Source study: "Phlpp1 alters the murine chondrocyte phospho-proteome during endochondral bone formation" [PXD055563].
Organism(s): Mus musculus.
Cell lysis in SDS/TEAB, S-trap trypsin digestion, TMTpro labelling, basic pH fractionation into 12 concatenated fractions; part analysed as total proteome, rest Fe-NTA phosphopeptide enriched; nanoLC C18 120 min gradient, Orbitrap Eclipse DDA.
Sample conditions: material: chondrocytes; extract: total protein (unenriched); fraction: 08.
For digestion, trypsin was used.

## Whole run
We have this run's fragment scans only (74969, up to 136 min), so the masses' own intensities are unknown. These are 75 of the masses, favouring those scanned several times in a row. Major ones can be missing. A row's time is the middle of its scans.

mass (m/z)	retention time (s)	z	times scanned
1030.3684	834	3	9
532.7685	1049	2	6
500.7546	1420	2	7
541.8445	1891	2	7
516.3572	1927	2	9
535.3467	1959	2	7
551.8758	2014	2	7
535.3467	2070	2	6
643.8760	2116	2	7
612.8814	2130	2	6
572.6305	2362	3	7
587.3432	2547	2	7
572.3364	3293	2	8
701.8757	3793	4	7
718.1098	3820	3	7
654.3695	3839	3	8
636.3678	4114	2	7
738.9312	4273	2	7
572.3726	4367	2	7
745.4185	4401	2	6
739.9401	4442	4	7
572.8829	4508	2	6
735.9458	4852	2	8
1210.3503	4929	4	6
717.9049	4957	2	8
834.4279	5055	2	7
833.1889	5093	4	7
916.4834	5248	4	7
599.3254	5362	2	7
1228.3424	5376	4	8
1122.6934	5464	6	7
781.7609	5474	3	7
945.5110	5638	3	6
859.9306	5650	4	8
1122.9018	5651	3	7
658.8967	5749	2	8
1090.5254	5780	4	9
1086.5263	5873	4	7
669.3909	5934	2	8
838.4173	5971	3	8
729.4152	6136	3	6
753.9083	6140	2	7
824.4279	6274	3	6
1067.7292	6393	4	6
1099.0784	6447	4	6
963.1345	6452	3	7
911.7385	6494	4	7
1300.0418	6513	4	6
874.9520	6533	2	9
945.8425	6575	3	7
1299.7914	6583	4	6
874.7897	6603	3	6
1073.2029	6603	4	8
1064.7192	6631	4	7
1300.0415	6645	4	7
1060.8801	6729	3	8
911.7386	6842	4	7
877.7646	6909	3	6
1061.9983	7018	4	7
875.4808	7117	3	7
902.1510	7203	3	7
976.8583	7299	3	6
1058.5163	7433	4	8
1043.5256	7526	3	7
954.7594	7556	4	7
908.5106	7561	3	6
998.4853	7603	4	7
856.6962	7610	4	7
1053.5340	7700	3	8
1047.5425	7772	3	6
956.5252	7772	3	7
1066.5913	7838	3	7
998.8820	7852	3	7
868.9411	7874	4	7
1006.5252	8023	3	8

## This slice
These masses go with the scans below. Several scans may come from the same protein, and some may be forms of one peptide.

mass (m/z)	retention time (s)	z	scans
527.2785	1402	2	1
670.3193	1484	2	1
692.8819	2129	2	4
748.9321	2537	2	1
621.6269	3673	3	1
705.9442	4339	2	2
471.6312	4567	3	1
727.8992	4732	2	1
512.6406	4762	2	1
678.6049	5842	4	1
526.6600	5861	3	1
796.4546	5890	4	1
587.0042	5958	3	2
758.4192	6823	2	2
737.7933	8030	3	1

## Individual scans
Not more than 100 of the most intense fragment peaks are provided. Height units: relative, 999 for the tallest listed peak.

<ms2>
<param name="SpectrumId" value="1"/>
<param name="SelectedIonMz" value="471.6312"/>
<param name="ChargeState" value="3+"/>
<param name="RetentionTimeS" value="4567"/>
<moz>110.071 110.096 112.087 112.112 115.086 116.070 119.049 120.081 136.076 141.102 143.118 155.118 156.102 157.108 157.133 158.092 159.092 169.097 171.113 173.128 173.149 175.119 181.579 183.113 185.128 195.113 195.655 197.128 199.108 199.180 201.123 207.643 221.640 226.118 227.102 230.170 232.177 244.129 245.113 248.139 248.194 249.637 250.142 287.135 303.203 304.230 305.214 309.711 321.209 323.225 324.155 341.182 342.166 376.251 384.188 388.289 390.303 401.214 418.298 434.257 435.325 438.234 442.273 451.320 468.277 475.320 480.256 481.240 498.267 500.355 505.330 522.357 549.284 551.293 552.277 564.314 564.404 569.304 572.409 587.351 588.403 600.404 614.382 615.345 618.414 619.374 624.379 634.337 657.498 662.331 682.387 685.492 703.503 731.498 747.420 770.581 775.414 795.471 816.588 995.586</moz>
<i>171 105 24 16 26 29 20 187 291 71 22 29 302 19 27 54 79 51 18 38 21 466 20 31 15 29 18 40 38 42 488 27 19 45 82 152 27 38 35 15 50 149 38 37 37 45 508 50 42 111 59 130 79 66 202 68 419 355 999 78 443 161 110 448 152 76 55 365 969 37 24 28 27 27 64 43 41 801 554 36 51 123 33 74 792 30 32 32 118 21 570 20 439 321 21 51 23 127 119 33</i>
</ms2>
Labelled peaks: 451.320 -> y1 +K[TMTpro], 522.357 -> y2 +A, 682.387 -> y3 +C[Carbamidomethyl], 795.471 -> y4 +L, 995.586 -> y6 +TV, 418.298 -> b1 +[TMTpro]-L, 618.414 -> b3 +TV, 731.498 -> b4 +L, 505.330 -> y2-NH3, 600.404 -> b3-H2O, 390.303 -> a1, 703.503 -> a4, 305.214 -> intact tag
Candidate: [TMTpro]-LTVLC[Carbamidomethyl]AK[TMTpro]
Reliability: near certain, 99%
Protein: E3 ubiquitin-protein ligase SMURF1 (Smurf1, Q9CUN6) (or a close relative)

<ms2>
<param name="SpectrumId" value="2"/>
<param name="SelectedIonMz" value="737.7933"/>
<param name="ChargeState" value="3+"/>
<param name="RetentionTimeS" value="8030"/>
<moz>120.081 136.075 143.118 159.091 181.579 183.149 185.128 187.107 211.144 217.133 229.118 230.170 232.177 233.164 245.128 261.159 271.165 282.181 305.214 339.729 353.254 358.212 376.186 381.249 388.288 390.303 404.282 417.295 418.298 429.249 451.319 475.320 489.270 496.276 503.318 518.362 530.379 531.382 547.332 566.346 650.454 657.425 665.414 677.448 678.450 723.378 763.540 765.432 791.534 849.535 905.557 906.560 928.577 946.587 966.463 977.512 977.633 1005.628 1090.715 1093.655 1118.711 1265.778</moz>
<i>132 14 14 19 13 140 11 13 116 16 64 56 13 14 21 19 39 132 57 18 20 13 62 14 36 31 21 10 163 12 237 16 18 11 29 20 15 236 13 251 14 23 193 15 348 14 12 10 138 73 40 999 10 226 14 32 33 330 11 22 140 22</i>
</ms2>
Labelled peaks: 451.319 -> y1 +K[TMTpro], 566.346 -> y2 +D, 665.414 -> y3 +V, 849.535 -> y5 +LA, 946.587 -> y6 +P, 1093.655 -> y7 +F, 547.332 -> y7^2+, 418.298 -> b1 +[TMTpro]-I, 531.382 -> b2 +L, 678.450 -> b3 +F, 791.534 -> b4 +L, 906.560 -> b5 +D, 1005.628 -> b6 +V, 1118.711 -> b7 +L, 1265.778 -> b8 +F, 928.577 -> y6-H2O, 390.303 -> a1, 650.454 -> a3, 763.540 -> a4, 977.633 -> a6, 1090.715 -> a7, 183.149 -> internal PL-CO, 185.128 -> internal LA, 211.144 -> internal PL, 217.133 -> internal FP-CO, 229.118 -> internal LD, 233.164 -> internal LF-CO, 245.128 -> internal FP, 261.159 -> internal LF, 282.181 -> internal PLA, 358.212 -> internal LFP, 376.186 -> internal FLD, 381.249 -> internal PLAV, 429.249 -> internal FPLA, 489.270 -> internal LFLD, 496.276 -> internal PLAVD, 120.081 -> F immonium, 305.214 -> intact tag
Candidate: [TMTpro]-ILFLDVLFPLAVDK[TMTpro]
Reliability: near certain, 99%
Protein: UDP-glucose:glycoprotein glucosyltransferase 1 (Uggt2, E9Q4X2)

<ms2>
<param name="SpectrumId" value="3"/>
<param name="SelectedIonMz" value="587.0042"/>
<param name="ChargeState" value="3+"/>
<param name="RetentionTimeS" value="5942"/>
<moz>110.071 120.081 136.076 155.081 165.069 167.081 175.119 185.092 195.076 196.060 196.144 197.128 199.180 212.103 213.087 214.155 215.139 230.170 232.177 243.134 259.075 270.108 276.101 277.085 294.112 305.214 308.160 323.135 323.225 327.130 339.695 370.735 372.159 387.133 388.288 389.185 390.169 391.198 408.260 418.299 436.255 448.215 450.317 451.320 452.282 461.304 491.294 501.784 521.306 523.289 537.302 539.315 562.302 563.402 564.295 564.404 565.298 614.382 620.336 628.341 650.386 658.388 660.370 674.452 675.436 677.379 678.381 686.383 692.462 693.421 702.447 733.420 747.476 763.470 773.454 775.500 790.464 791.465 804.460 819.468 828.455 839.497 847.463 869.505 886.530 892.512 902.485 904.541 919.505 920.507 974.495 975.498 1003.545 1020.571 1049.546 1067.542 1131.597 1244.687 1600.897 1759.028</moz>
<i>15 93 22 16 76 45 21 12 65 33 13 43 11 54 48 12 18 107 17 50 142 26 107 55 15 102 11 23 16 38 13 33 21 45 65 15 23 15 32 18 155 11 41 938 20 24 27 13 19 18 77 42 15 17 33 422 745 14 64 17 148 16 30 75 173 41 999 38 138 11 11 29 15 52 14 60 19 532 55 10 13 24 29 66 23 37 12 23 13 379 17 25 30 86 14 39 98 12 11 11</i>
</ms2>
Labelled peaks: 451.320 -> y1 +K[TMTpro], 564.404 -> y2 +L, 692.462 -> y3 +Q, 839.497 -> y4 +M[Oxidation], 436.255 -> b1 +[TMTpro]-M, 565.298 -> b2 +E, 678.381 -> b3 +I, 791.465 -> b4 +L, 920.507 -> b5 +E, 1067.542 -> b6 +M[Oxidation], 674.452 -> y3-H2O, 675.436 -> y3-NH3, 775.500 -> y4-CH4SO, 904.541 -> y5-CH4SO, 660.370 -> b3-H2O, 773.454 -> b4-H2O, 1003.545 -> b6-CH4SO, 1131.597 -> b7-CH4SO, 1244.687 -> b8-CH4SO, 408.260 -> a1, 537.302 -> a2, 650.386 -> a3, 763.470 -> a4, 892.512 -> a5, 215.139 -> internal EI-CO, 243.134 -> internal EI, 259.075 -> internal EM[Oxidation]-H2O, 276.101 -> internal M[Oxidation]Q, 277.085 -> internal EM[Oxidation], 372.159 -> internal LEM[Oxidation]-H2O, 389.185 -> internal M[Oxidation]QL, 390.169 -> internal LEM[Oxidation], 305.214 -> intact tag
Candidate: [TMTpro]-MEILEM[Oxidation]QLK[TMTpro]
Reliability: near certain, 99%
Protein: Tropomyosin alpha-4 chain (Tpm4, Q6IRU2)

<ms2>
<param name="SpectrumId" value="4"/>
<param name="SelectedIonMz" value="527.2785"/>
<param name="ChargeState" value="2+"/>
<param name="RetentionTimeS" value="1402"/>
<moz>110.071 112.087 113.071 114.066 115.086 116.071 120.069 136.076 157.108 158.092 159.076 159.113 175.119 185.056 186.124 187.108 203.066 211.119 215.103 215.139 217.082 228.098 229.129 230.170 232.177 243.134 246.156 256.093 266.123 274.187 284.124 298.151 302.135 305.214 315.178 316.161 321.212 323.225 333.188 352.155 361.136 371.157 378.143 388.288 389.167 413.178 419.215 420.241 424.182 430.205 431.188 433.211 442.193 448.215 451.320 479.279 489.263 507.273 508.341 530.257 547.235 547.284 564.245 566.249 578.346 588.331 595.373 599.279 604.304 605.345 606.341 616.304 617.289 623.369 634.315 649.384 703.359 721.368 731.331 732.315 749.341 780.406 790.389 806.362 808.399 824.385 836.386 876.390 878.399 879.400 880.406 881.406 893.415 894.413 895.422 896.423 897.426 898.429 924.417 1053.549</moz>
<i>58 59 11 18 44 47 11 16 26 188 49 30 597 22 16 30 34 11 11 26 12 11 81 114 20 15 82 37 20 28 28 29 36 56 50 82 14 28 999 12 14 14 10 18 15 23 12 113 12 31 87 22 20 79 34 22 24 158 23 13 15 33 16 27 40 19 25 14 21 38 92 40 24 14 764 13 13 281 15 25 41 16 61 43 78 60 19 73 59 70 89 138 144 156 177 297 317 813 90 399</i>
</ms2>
Labelled peaks: 175.119 -> y1 +R, 246.156 -> y2 +A, 333.188 -> y3 +S, 448.215 -> y4 +D, 547.284 -> y5 +V, 634.315 -> y6 +S, 420.241 -> b1 +[TMTpro]-D, 507.273 -> b2 +S, 606.341 -> b3 +V, 721.368 -> b4 +D, 808.399 -> b5 +S, 157.108 -> y1-H2O, 158.092 -> y1-NH3, 229.129 -> y2-NH3, 315.178 -> y3-H2O, 316.161 -> y3-NH3, 430.205 -> y4-H2O, 431.188 -> y4-NH3, 530.257 -> y5-NH3, 616.304 -> y6-H2O, 617.289 -> y6-NH3, 489.263 -> b2-H2O, 588.331 -> b3-H2O, 703.359 -> b4-H2O, 790.389 -> b5-H2O, 479.279 -> a2, 578.346 -> a3, 780.406 -> a5, 1053.549 -> parent, 159.076 -> internal SA, 159.113 -> internal SV-CO, 185.056 -> internal DS-H2O, 187.108 -> internal SV, 203.066 -> internal DS, 215.103 -> internal VD, 284.124 -> internal SVD-H2O, 302.135 -> internal SVD, 389.167 -> internal SVDS, 112.087 -> R-NH3 immonium, 305.214 -> intact tag
Candidate: [TMTpro]-DSVDSAR
Reliability: near certain, 99%
Protein: Fibronectin type-III domain-containing protein 3A (Fndc3a, Q8BX90)

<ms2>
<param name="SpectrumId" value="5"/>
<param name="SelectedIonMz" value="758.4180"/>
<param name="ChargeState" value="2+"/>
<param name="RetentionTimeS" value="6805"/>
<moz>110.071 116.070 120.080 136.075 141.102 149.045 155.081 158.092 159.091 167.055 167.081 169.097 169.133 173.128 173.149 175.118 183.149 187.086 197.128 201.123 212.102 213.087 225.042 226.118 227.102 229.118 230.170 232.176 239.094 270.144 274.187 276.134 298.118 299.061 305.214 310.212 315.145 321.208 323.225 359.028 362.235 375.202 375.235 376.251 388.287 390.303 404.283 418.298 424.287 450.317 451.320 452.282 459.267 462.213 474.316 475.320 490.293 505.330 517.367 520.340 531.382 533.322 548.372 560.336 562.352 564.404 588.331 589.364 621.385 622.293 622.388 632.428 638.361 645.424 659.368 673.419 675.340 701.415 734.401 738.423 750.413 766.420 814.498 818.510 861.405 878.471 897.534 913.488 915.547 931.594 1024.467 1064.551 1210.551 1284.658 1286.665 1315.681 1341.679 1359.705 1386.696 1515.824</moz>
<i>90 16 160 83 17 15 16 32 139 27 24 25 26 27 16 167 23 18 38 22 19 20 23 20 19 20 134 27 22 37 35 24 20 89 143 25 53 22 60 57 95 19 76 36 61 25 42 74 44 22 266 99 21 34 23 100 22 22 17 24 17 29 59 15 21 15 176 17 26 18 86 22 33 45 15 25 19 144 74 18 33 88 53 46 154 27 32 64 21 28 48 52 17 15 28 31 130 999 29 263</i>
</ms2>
Labelled peaks: 175.118 -> y1 +R, 274.187 -> y2 +V, 375.235 -> y3 +T, 750.413 -> y6 +FVE, 878.471 -> y7 +Q, 1064.551 -> y8 +W, 452.282 -> b1 +[TMTpro]-F, 638.361 -> b2 +W, 766.420 -> b3 +Q, 913.488 -> b4 +F, 158.092 -> y1-NH3, 424.287 -> a1, 738.423 -> a3, 1515.824 -> parent, 120.080 -> F immonium, 159.091 -> W immonium, 305.214 -> intact tag
Candidate: [TMTpro]-FWQFVETVR
Reliability: near certain, 99%
Protein: UDP-glucose:glycoprotein glucosyltransferase 1 (Uggt2, E9Q4X2)

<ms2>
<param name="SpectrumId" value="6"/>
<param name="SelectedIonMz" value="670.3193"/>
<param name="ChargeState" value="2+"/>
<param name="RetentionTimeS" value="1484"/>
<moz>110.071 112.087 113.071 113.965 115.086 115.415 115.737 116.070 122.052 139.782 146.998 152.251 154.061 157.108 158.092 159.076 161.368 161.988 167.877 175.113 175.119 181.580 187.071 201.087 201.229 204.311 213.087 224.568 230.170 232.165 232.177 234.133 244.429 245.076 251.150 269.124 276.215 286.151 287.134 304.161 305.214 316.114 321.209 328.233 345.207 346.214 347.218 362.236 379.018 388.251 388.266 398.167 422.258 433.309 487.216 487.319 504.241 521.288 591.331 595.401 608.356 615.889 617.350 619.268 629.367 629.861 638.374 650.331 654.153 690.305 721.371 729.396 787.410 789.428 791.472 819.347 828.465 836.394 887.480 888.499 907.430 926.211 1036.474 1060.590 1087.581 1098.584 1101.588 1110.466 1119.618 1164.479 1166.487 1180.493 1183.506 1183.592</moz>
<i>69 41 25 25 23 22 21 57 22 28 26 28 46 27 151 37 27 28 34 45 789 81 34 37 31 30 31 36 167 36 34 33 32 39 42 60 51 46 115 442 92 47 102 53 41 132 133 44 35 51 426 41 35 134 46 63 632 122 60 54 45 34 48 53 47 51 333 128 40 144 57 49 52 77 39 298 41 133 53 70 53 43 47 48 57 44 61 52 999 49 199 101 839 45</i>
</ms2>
Labelled peaks: 175.119 -> y1 +R, 304.161 -> y2 +E, 504.241 -> y4 +AE, 619.268 -> y5 +D, 690.305 -> y6 +A, 819.347 -> y7 +E, 521.288 -> b2 +[TMTpro]-TD, 650.331 -> b3 +E, 721.371 -> b4 +A, 836.394 -> b5 +D, 907.430 -> b6 +A, 1036.474 -> b7 +E, 157.108 -> y1-H2O, 158.092 -> y1-NH3, 286.151 -> y2-H2O, 287.134 -> y2-NH3, 487.216 -> y4-NH3, 316.114 -> internal DEA, 112.087 -> R-NH3 immonium, 305.214 -> intact tag
Candidate: [TMTpro]-TDEADAEER
Reliability: near certain, 99%
Protein: Histone deacetylase 3 (Hdac3, O88895)

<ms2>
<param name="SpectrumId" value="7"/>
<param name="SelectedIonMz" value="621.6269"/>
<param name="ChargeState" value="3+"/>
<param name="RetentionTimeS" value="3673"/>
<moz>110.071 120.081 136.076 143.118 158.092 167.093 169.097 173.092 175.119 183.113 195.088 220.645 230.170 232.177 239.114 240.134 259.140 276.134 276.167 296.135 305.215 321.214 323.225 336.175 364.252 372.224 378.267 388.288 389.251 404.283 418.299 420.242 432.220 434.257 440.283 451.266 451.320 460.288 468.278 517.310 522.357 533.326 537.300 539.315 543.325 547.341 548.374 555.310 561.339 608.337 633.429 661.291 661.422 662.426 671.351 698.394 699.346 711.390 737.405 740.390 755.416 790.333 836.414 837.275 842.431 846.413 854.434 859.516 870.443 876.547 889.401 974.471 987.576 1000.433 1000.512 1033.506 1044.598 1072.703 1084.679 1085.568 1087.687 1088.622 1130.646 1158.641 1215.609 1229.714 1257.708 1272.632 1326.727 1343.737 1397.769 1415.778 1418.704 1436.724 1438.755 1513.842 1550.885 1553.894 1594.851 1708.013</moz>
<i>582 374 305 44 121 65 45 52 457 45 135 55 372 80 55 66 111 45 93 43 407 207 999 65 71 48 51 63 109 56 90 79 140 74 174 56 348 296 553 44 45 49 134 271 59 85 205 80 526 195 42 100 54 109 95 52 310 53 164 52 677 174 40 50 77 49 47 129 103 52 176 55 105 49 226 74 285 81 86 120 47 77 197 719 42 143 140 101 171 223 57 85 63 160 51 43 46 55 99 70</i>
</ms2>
Labelled peaks: 175.119 -> y1 +R, 432.220 -> y3 +QE, 661.291 -> y5 +ND, 790.333 -> y6 +E, 889.401 -> y7 +V, 468.278 -> b1 +[TMTpro]-Y, 539.315 -> b2 +A, 699.346 -> b3 +C[Carbamidomethyl], 846.413 -> b4 +F, 974.471 -> b5 +Q, 158.092 -> y1-NH3, 1000.433 -> y8-NH3, 440.283 -> a1, 671.351 -> a3, 120.081 -> F immonium, 136.076 -> Y immonium, 305.215 -> intact tag
Candidate: [TMTpro]-YAC[Carbamidomethyl]FQVENDQER
Reliability: near certain, 99%
Protein: SEC24 homolog C, COPII coat complex component (Sec24c, G3X972)

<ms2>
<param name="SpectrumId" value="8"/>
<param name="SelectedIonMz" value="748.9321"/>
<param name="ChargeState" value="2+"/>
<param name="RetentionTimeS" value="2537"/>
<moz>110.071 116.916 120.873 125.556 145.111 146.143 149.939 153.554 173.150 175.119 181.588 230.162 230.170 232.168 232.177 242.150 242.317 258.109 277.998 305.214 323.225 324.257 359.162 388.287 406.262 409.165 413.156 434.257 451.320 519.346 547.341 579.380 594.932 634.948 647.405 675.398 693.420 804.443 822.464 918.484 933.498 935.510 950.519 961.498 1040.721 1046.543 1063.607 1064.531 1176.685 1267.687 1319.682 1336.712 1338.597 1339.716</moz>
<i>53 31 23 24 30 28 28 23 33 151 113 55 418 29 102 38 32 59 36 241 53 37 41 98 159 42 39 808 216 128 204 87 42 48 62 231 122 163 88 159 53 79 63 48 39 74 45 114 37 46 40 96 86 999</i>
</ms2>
Labelled peaks: 451.320 -> y1 +K[TMTpro], 579.380 -> y2 +Q, 693.420 -> y3 +N, 822.464 -> y4 +E, 950.519 -> y5 +Q, 1063.607 -> y6 +I, 434.257 -> b1 +[TMTpro]-E, 547.341 -> b2 +I, 675.398 -> b3 +Q, 804.443 -> b4 +E, 918.484 -> b5 +N, 1046.543 -> b6 +Q, 933.498 -> y5-NH3, 406.262 -> a1, 519.346 -> a2, 647.405 -> a3, 242.150 -> internal IQ, 258.109 -> internal QE, 305.214 -> intact tag
Candidate: [TMTpro]-EIQENQK[TMTpro]
Reliability: near certain, 99%
Protein: UDP-glucose:glycoprotein glucosyltransferase 1 (Uggt2, E9Q4X2)

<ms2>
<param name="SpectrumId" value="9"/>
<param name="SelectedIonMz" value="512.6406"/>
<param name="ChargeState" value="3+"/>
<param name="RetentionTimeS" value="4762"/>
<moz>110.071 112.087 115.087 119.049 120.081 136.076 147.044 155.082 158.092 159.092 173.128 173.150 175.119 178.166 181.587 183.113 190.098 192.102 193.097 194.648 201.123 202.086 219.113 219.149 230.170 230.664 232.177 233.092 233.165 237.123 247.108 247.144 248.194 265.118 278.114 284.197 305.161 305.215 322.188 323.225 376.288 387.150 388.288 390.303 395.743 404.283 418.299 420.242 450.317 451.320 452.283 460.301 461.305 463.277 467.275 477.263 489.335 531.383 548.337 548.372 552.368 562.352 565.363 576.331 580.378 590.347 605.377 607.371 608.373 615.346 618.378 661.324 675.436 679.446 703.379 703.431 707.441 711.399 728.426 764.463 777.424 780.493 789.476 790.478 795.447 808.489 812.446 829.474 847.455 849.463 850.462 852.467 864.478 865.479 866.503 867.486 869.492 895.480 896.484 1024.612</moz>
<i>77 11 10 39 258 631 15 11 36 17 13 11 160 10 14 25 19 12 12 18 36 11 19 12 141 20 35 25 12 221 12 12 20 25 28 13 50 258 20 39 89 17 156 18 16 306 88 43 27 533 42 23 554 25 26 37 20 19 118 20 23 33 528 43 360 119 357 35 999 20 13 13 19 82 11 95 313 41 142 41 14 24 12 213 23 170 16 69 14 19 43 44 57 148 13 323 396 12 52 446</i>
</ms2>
Labelled peaks: 451.320 -> y1 +K[TMTpro], 565.363 -> y2 +N, 728.426 -> y3 +Y, 829.474 -> y4 +T, 404.283 -> b1 +[TMTpro]-V, 461.305 -> b2 +G, 608.373 -> b3 +F, 707.441 -> b4 +V, 808.489 -> b5 +T, 548.337 -> y2-NH3, 711.399 -> y3-NH3, 812.446 -> y4-NH3, 790.478 -> b5-H2O, 376.288 -> a1, 580.378 -> a3, 679.446 -> a4, 780.493 -> a5, 173.128 -> internal VT-CO, 183.113 -> internal VT-H2O, 201.123 -> internal VT, 219.149 -> internal FV-CO, 237.123 -> internal TY-CO, 247.108 -> internal TY-H2O, 247.144 -> internal FV, 265.118 -> internal TY, 278.114 -> internal YN, 120.081 -> F immonium, 136.076 -> Y immonium, 305.215 -> intact tag
Candidate: [TMTpro]-VGFVTYNK[TMTpro]
Reliability: near certain, 99%
Protein: SEC24 homolog C, COPII coat complex component (Sec24c, G3X972)

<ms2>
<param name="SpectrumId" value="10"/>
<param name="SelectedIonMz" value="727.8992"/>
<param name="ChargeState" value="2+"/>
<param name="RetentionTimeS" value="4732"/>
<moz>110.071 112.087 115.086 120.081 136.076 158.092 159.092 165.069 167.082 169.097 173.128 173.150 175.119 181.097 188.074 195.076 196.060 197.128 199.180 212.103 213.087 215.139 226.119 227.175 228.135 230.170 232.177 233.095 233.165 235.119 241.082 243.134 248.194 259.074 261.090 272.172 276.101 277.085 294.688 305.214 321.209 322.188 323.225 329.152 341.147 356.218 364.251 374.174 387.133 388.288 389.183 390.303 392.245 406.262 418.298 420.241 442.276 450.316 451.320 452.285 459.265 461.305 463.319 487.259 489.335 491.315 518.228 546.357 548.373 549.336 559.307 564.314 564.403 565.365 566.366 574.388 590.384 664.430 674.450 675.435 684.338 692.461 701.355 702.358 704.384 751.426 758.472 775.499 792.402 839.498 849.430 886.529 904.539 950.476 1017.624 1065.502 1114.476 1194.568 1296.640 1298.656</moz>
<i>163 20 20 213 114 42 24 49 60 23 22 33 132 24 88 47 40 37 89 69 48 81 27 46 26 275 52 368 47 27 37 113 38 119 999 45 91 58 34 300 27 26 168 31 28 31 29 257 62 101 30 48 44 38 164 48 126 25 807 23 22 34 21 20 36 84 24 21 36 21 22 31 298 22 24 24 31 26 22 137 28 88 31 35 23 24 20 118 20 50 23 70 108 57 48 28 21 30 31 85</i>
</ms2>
Relative to scan 3, the neutral mass is about 304.21 Da lighter. Shared peaks include scan 3's y1, y2, y3 and y4. Moved by the same mass: scan 3's b2 to 261.090, b3 to 374.174, b4 to 487.259.
Labelled peaks: 451.320 -> y1 +K[TMTpro], 564.403 -> y2 +L, 692.461 -> y3 +Q, 839.498 -> y4 +M[Oxidation], 261.090 -> b2 +ME, 374.174 -> b3 +I, 487.259 -> b4 +L, 674.450 -> y3-H2O, 675.435 -> y3-NH3, 775.499 -> y4-CH4SO, 904.539 -> y5-CH4SO, 1017.624 -> y6-CH4SO, 233.095 -> a2, 459.265 -> a4, 356.218 -> internal EIL, 389.183 -> internal M[Oxidation]QL, 518.228 -> internal LEM[Oxidation]Q, 305.214 -> intact tag
Candidate: MEILEM[Oxidation]QLK[TMTpro]
Reliability: near certain, 99%
Protein: Tropomyosin alpha-4 chain (Tpm4, Q6IRU2)

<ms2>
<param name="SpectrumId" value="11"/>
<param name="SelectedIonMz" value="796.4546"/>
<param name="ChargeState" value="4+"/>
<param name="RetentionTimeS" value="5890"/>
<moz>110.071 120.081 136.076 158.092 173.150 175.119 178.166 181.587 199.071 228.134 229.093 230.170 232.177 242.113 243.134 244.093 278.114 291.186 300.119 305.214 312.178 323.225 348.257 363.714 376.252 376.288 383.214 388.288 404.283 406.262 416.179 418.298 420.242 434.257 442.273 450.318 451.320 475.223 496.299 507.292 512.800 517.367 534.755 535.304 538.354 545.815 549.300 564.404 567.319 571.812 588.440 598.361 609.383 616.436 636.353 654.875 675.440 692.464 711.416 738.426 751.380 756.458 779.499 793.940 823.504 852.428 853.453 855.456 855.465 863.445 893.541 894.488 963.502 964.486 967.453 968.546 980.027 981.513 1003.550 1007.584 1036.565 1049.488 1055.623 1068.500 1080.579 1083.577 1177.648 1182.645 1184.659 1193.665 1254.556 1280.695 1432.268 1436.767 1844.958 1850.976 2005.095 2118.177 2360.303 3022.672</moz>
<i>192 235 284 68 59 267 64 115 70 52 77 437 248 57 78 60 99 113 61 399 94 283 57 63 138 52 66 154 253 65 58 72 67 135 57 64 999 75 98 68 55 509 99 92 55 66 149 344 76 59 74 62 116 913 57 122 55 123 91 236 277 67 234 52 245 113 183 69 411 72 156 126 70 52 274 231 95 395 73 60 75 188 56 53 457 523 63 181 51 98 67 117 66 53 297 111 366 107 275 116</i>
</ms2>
Against scan 3, the neutral mass is about 1423.80 Da heavier. Shared peaks include scan 3's y1, y2 and y3.
Labelled peaks: 451.320 -> y1 +K[TMTpro], 564.404 -> y2 +L, 692.464 -> y3 +Q, 823.504 -> y4 +M, 376.252 -> b1 +[TMTpro]-A, 507.292 -> b2 +M, 2005.095 -> b9, 2118.177 -> b10 +I, 2360.303 -> b12 +LE, 675.440 -> y3-NH3, 348.257 -> a1, 305.214 -> intact tag
Candidate: [TMTpro]-AMK[TMTpro]DEEK[TMTpro]MEILEMQLK[TMTpro]
Reliability: near certain, 99%
Protein: Tropomyosin alpha-4 chain (Tpm4, Q6IRU2)
Probably mixed in: [TMTpro]-VLVYNNTSIVQDEILAHR, 3+, precursor 796.78. Ions: 175.119 -> y1, 312.178 -> y2, 383.214 -> y3, 496.299 -> y4, 517.367 -> b2, 609.383 -> y5, 616.436 -> b3, 738.426 -> y6, 779.499 -> b4, 853.453 -> y7, 893.541 -> b5, 981.513 -> y8, 1007.584 -> b6, 1080.579 -> y9, 1193.665 -> y10, 1280.695 -> y11

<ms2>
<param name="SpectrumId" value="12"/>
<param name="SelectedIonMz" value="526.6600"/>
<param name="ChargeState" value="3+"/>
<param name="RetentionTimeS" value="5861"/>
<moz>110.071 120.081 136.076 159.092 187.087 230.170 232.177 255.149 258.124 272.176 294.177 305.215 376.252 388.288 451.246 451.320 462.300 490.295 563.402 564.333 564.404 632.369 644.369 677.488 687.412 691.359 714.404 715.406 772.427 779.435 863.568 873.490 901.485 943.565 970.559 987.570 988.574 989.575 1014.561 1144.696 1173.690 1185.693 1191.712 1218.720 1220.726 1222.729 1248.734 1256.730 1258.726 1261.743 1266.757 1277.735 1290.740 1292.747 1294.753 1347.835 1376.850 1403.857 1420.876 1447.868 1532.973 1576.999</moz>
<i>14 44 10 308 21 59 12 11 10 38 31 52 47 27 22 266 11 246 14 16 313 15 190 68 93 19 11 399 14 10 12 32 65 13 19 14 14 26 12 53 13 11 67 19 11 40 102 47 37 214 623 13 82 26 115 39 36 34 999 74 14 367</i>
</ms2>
Labelled peaks: 451.320 -> y1 +K[TMTpro], 564.404 -> y2 +L, 677.488 -> y3 +I, 863.568 -> y4 +W, 376.252 -> b1 +[TMTpro]-A, 490.295 -> b2 +N, 644.369 -> b4 +PG, 715.406 -> b5 +A, 901.485 -> b6 +W, 1014.561 -> b7 +I, 1185.693 -> y8-NH3, 462.300 -> a2, 687.412 -> a5, 873.490 -> a6, 159.092 -> W immonium, 305.215 -> intact tag
Candidate: [TMTpro]-ANPGAWILK[TMTpro]
Reliability: near certain, 99%
Protein: UDP-glucose:glycoprotein glucosyltransferase 1 (Uggt2, E9Q4X2)

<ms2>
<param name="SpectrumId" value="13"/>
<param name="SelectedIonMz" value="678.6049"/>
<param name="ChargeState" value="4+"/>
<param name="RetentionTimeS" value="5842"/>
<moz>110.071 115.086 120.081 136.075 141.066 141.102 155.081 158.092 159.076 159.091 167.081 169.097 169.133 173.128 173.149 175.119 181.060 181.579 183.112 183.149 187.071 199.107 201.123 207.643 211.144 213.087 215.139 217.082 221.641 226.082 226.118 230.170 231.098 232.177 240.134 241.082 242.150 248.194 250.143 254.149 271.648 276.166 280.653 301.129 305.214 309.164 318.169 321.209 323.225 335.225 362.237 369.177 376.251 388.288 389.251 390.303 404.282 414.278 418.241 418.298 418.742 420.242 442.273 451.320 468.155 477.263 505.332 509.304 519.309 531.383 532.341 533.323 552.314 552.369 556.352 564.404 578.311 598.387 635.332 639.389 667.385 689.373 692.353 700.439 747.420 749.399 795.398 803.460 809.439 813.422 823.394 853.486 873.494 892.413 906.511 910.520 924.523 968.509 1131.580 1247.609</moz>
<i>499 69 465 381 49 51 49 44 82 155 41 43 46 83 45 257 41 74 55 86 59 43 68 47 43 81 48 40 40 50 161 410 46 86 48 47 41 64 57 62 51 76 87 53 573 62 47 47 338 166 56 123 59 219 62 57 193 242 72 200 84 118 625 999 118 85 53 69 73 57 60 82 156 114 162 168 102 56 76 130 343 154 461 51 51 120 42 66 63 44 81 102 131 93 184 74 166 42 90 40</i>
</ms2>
Labelled peaks: 175.119 -> y1 +R, 276.166 -> y2 +T, 389.251 -> y3 +L, 552.314 -> y4 +Y, 689.373 -> y5 +H, 873.494 -> y7 +AL, 1131.580 -> y9 +EE, 442.273 -> b1 +[TMTpro]-H, 221.641 -> b1^2+, 667.385 -> b3 +PQ, 853.486 -> b5 +VS, 924.523 -> b6 +A, 519.309 -> b7^2+ +L, 158.092 -> y1-NH3, 418.241 -> b5-H2O^2+, 906.511 -> b6-H2O, 414.278 -> a1, 639.389 -> a3, 110.071 -> H immonium, 136.075 -> Y immonium, 305.214 -> intact tag
Candidate: [TMTpro]-HPQVSALLGEEDEEALHYLTR
Reliability: near certain, 99%
Protein: Protein SET (Set, Q9EQU5)

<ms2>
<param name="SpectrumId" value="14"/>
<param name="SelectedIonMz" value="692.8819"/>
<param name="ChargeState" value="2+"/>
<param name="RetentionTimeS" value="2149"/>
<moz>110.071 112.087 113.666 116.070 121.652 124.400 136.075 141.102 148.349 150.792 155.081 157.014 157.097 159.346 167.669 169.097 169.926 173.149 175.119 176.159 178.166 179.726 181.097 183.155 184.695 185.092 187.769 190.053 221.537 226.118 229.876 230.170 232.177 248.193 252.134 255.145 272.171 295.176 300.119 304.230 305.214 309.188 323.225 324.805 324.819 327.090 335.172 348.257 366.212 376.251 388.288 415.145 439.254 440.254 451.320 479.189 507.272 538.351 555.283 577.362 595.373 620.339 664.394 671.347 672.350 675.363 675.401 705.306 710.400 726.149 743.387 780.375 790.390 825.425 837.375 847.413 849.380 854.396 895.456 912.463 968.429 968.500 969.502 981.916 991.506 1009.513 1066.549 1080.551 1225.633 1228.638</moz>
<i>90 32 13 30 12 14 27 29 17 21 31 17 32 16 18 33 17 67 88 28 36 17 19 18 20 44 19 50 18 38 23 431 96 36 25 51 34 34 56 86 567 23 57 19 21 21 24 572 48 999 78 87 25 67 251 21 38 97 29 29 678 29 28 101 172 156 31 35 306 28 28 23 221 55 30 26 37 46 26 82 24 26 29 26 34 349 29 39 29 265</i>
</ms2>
Labelled peaks: 451.320 -> y1 +K[TMTpro], 538.351 -> y2 +S, 595.373 -> y3 +G, 710.400 -> y4 +N[Deamidated], 825.425 -> y5 +D, 912.463 -> y6 +S, 1009.513 -> y7 +P, 376.251 -> b1 +[TMTpro]-A, 675.363 -> b4 +PSD, 790.390 -> b5 +N[Deamidated], 847.413 -> b6 +G, 577.362 -> y3-H2O, 991.506 -> y7-H2O, 348.257 -> a1, 157.097 -> internal PS-CO, 185.092 -> internal PS, 300.119 -> internal PSD, 415.145 -> internal PSDN[Deamidated], 305.214 -> intact tag
Candidate: [TMTpro]-APSDN[Deamidated]GSK[TMTpro]
Reliability: near certain, 99%
Protein: Fibronectin type-III domain-containing protein 3A (Fndc3a, Q8BX90)

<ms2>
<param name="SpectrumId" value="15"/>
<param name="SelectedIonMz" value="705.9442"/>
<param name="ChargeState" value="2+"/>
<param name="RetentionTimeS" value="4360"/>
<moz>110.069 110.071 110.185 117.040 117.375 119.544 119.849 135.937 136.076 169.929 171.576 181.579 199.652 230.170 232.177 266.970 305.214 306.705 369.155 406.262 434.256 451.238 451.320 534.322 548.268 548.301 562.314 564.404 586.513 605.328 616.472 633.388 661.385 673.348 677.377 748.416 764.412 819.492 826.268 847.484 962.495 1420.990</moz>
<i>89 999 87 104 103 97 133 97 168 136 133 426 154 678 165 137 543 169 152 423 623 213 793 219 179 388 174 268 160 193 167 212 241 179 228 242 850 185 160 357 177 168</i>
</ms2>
Labelled peaks: 451.320 -> y1 +K[TMTpro], 564.404 -> y2 +I, 434.256 -> b1 +[TMTpro]-E, 548.301 -> b2 +N, 661.385 -> b3 +L, 748.416 -> b4 +S, 847.484 -> b5 +V, 406.262 -> a1, 633.388 -> a3, 819.492 -> a5, 305.214 -> intact tag
Candidate: [TMTpro]-ENLSVIK[TMTpro]
Reliability: near certain, 98%
Protein: UDP-glucose:glycoprotein glucosyltransferase 1 (Uggt2, E9Q4X2)

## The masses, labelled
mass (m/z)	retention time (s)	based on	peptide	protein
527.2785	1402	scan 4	[TMTpro]-DSVDSAR	Fndc3a
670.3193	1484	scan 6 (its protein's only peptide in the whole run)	[TMTpro]-TDEADAEER	Hdac3 (rests on one peptide)
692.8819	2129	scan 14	[TMTpro]-APSDN[Deamidated]GSK[TMTpro]	Fndc3a
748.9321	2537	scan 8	[TMTpro]-EIQENQK[TMTpro]	Uggt2
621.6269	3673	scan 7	[TMTpro]-YAC[Carbamidomethyl]FQVENDQER	Sec24c
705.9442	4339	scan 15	[TMTpro]-ENLSVIK[TMTpro]	Uggt2
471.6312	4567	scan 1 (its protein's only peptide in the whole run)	[TMTpro]-LTVLC[Carbamidomethyl]AK[TMTpro]	Smurf1 (or a close relative) (rests on one peptide)
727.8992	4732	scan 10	MEILEM[Oxidation]QLK[TMTpro]	Tpm4
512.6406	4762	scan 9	[TMTpro]-VGFVTYNK[TMTpro]	Sec24c
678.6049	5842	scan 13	[TMTpro]-HPQVSALLGEEDEEALHYLTR	Set
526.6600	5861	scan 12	[TMTpro]-ANPGAWILK[TMTpro]	Uggt2
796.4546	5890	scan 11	[TMTpro]-AMK[TMTpro]DEEK[TMTpro]MEILEMQLK[TMTpro]	Tpm4
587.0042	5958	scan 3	[TMTpro]-MEILEM[Oxidation]QLK[TMTpro]	Tpm4
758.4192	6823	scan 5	[TMTpro]-FWQFVETVR	Uggt2
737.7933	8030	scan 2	[TMTpro]-ILFLDVLFPLAVDK[TMTpro]	Uggt2

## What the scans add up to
- Scans 2, 5, 8, 12 and 15: 5 peptides of UDP-glucose:glycoprotein glucosyltransferase 1 (Uggt2, E9Q4X2). These scans cover residues 55-63, 349-355, 938-944, 1125-1133 and 1303-1316 of its 1504 residues.
- Scans 3, 10 and 11: 2 peptides of Tropomyosin alpha-4 chain (Tpm4, Q6IRU2). These scans cover residues 98-113 of its 248 residues.
- Scans 4 and 14: 2 peptides of Fibronectin type-III domain-containing protein 3A (Fndc3a, Q8BX90). These scans cover residues 393-400 and 1157-1163 of its 1198 residues.
- Scans 7 and 9: 2 peptides of SEC24 homolog C, COPII coat complex component (Sec24c, G3X972). These scans cover residues 549-556 and 725-736 of its 1096 residues.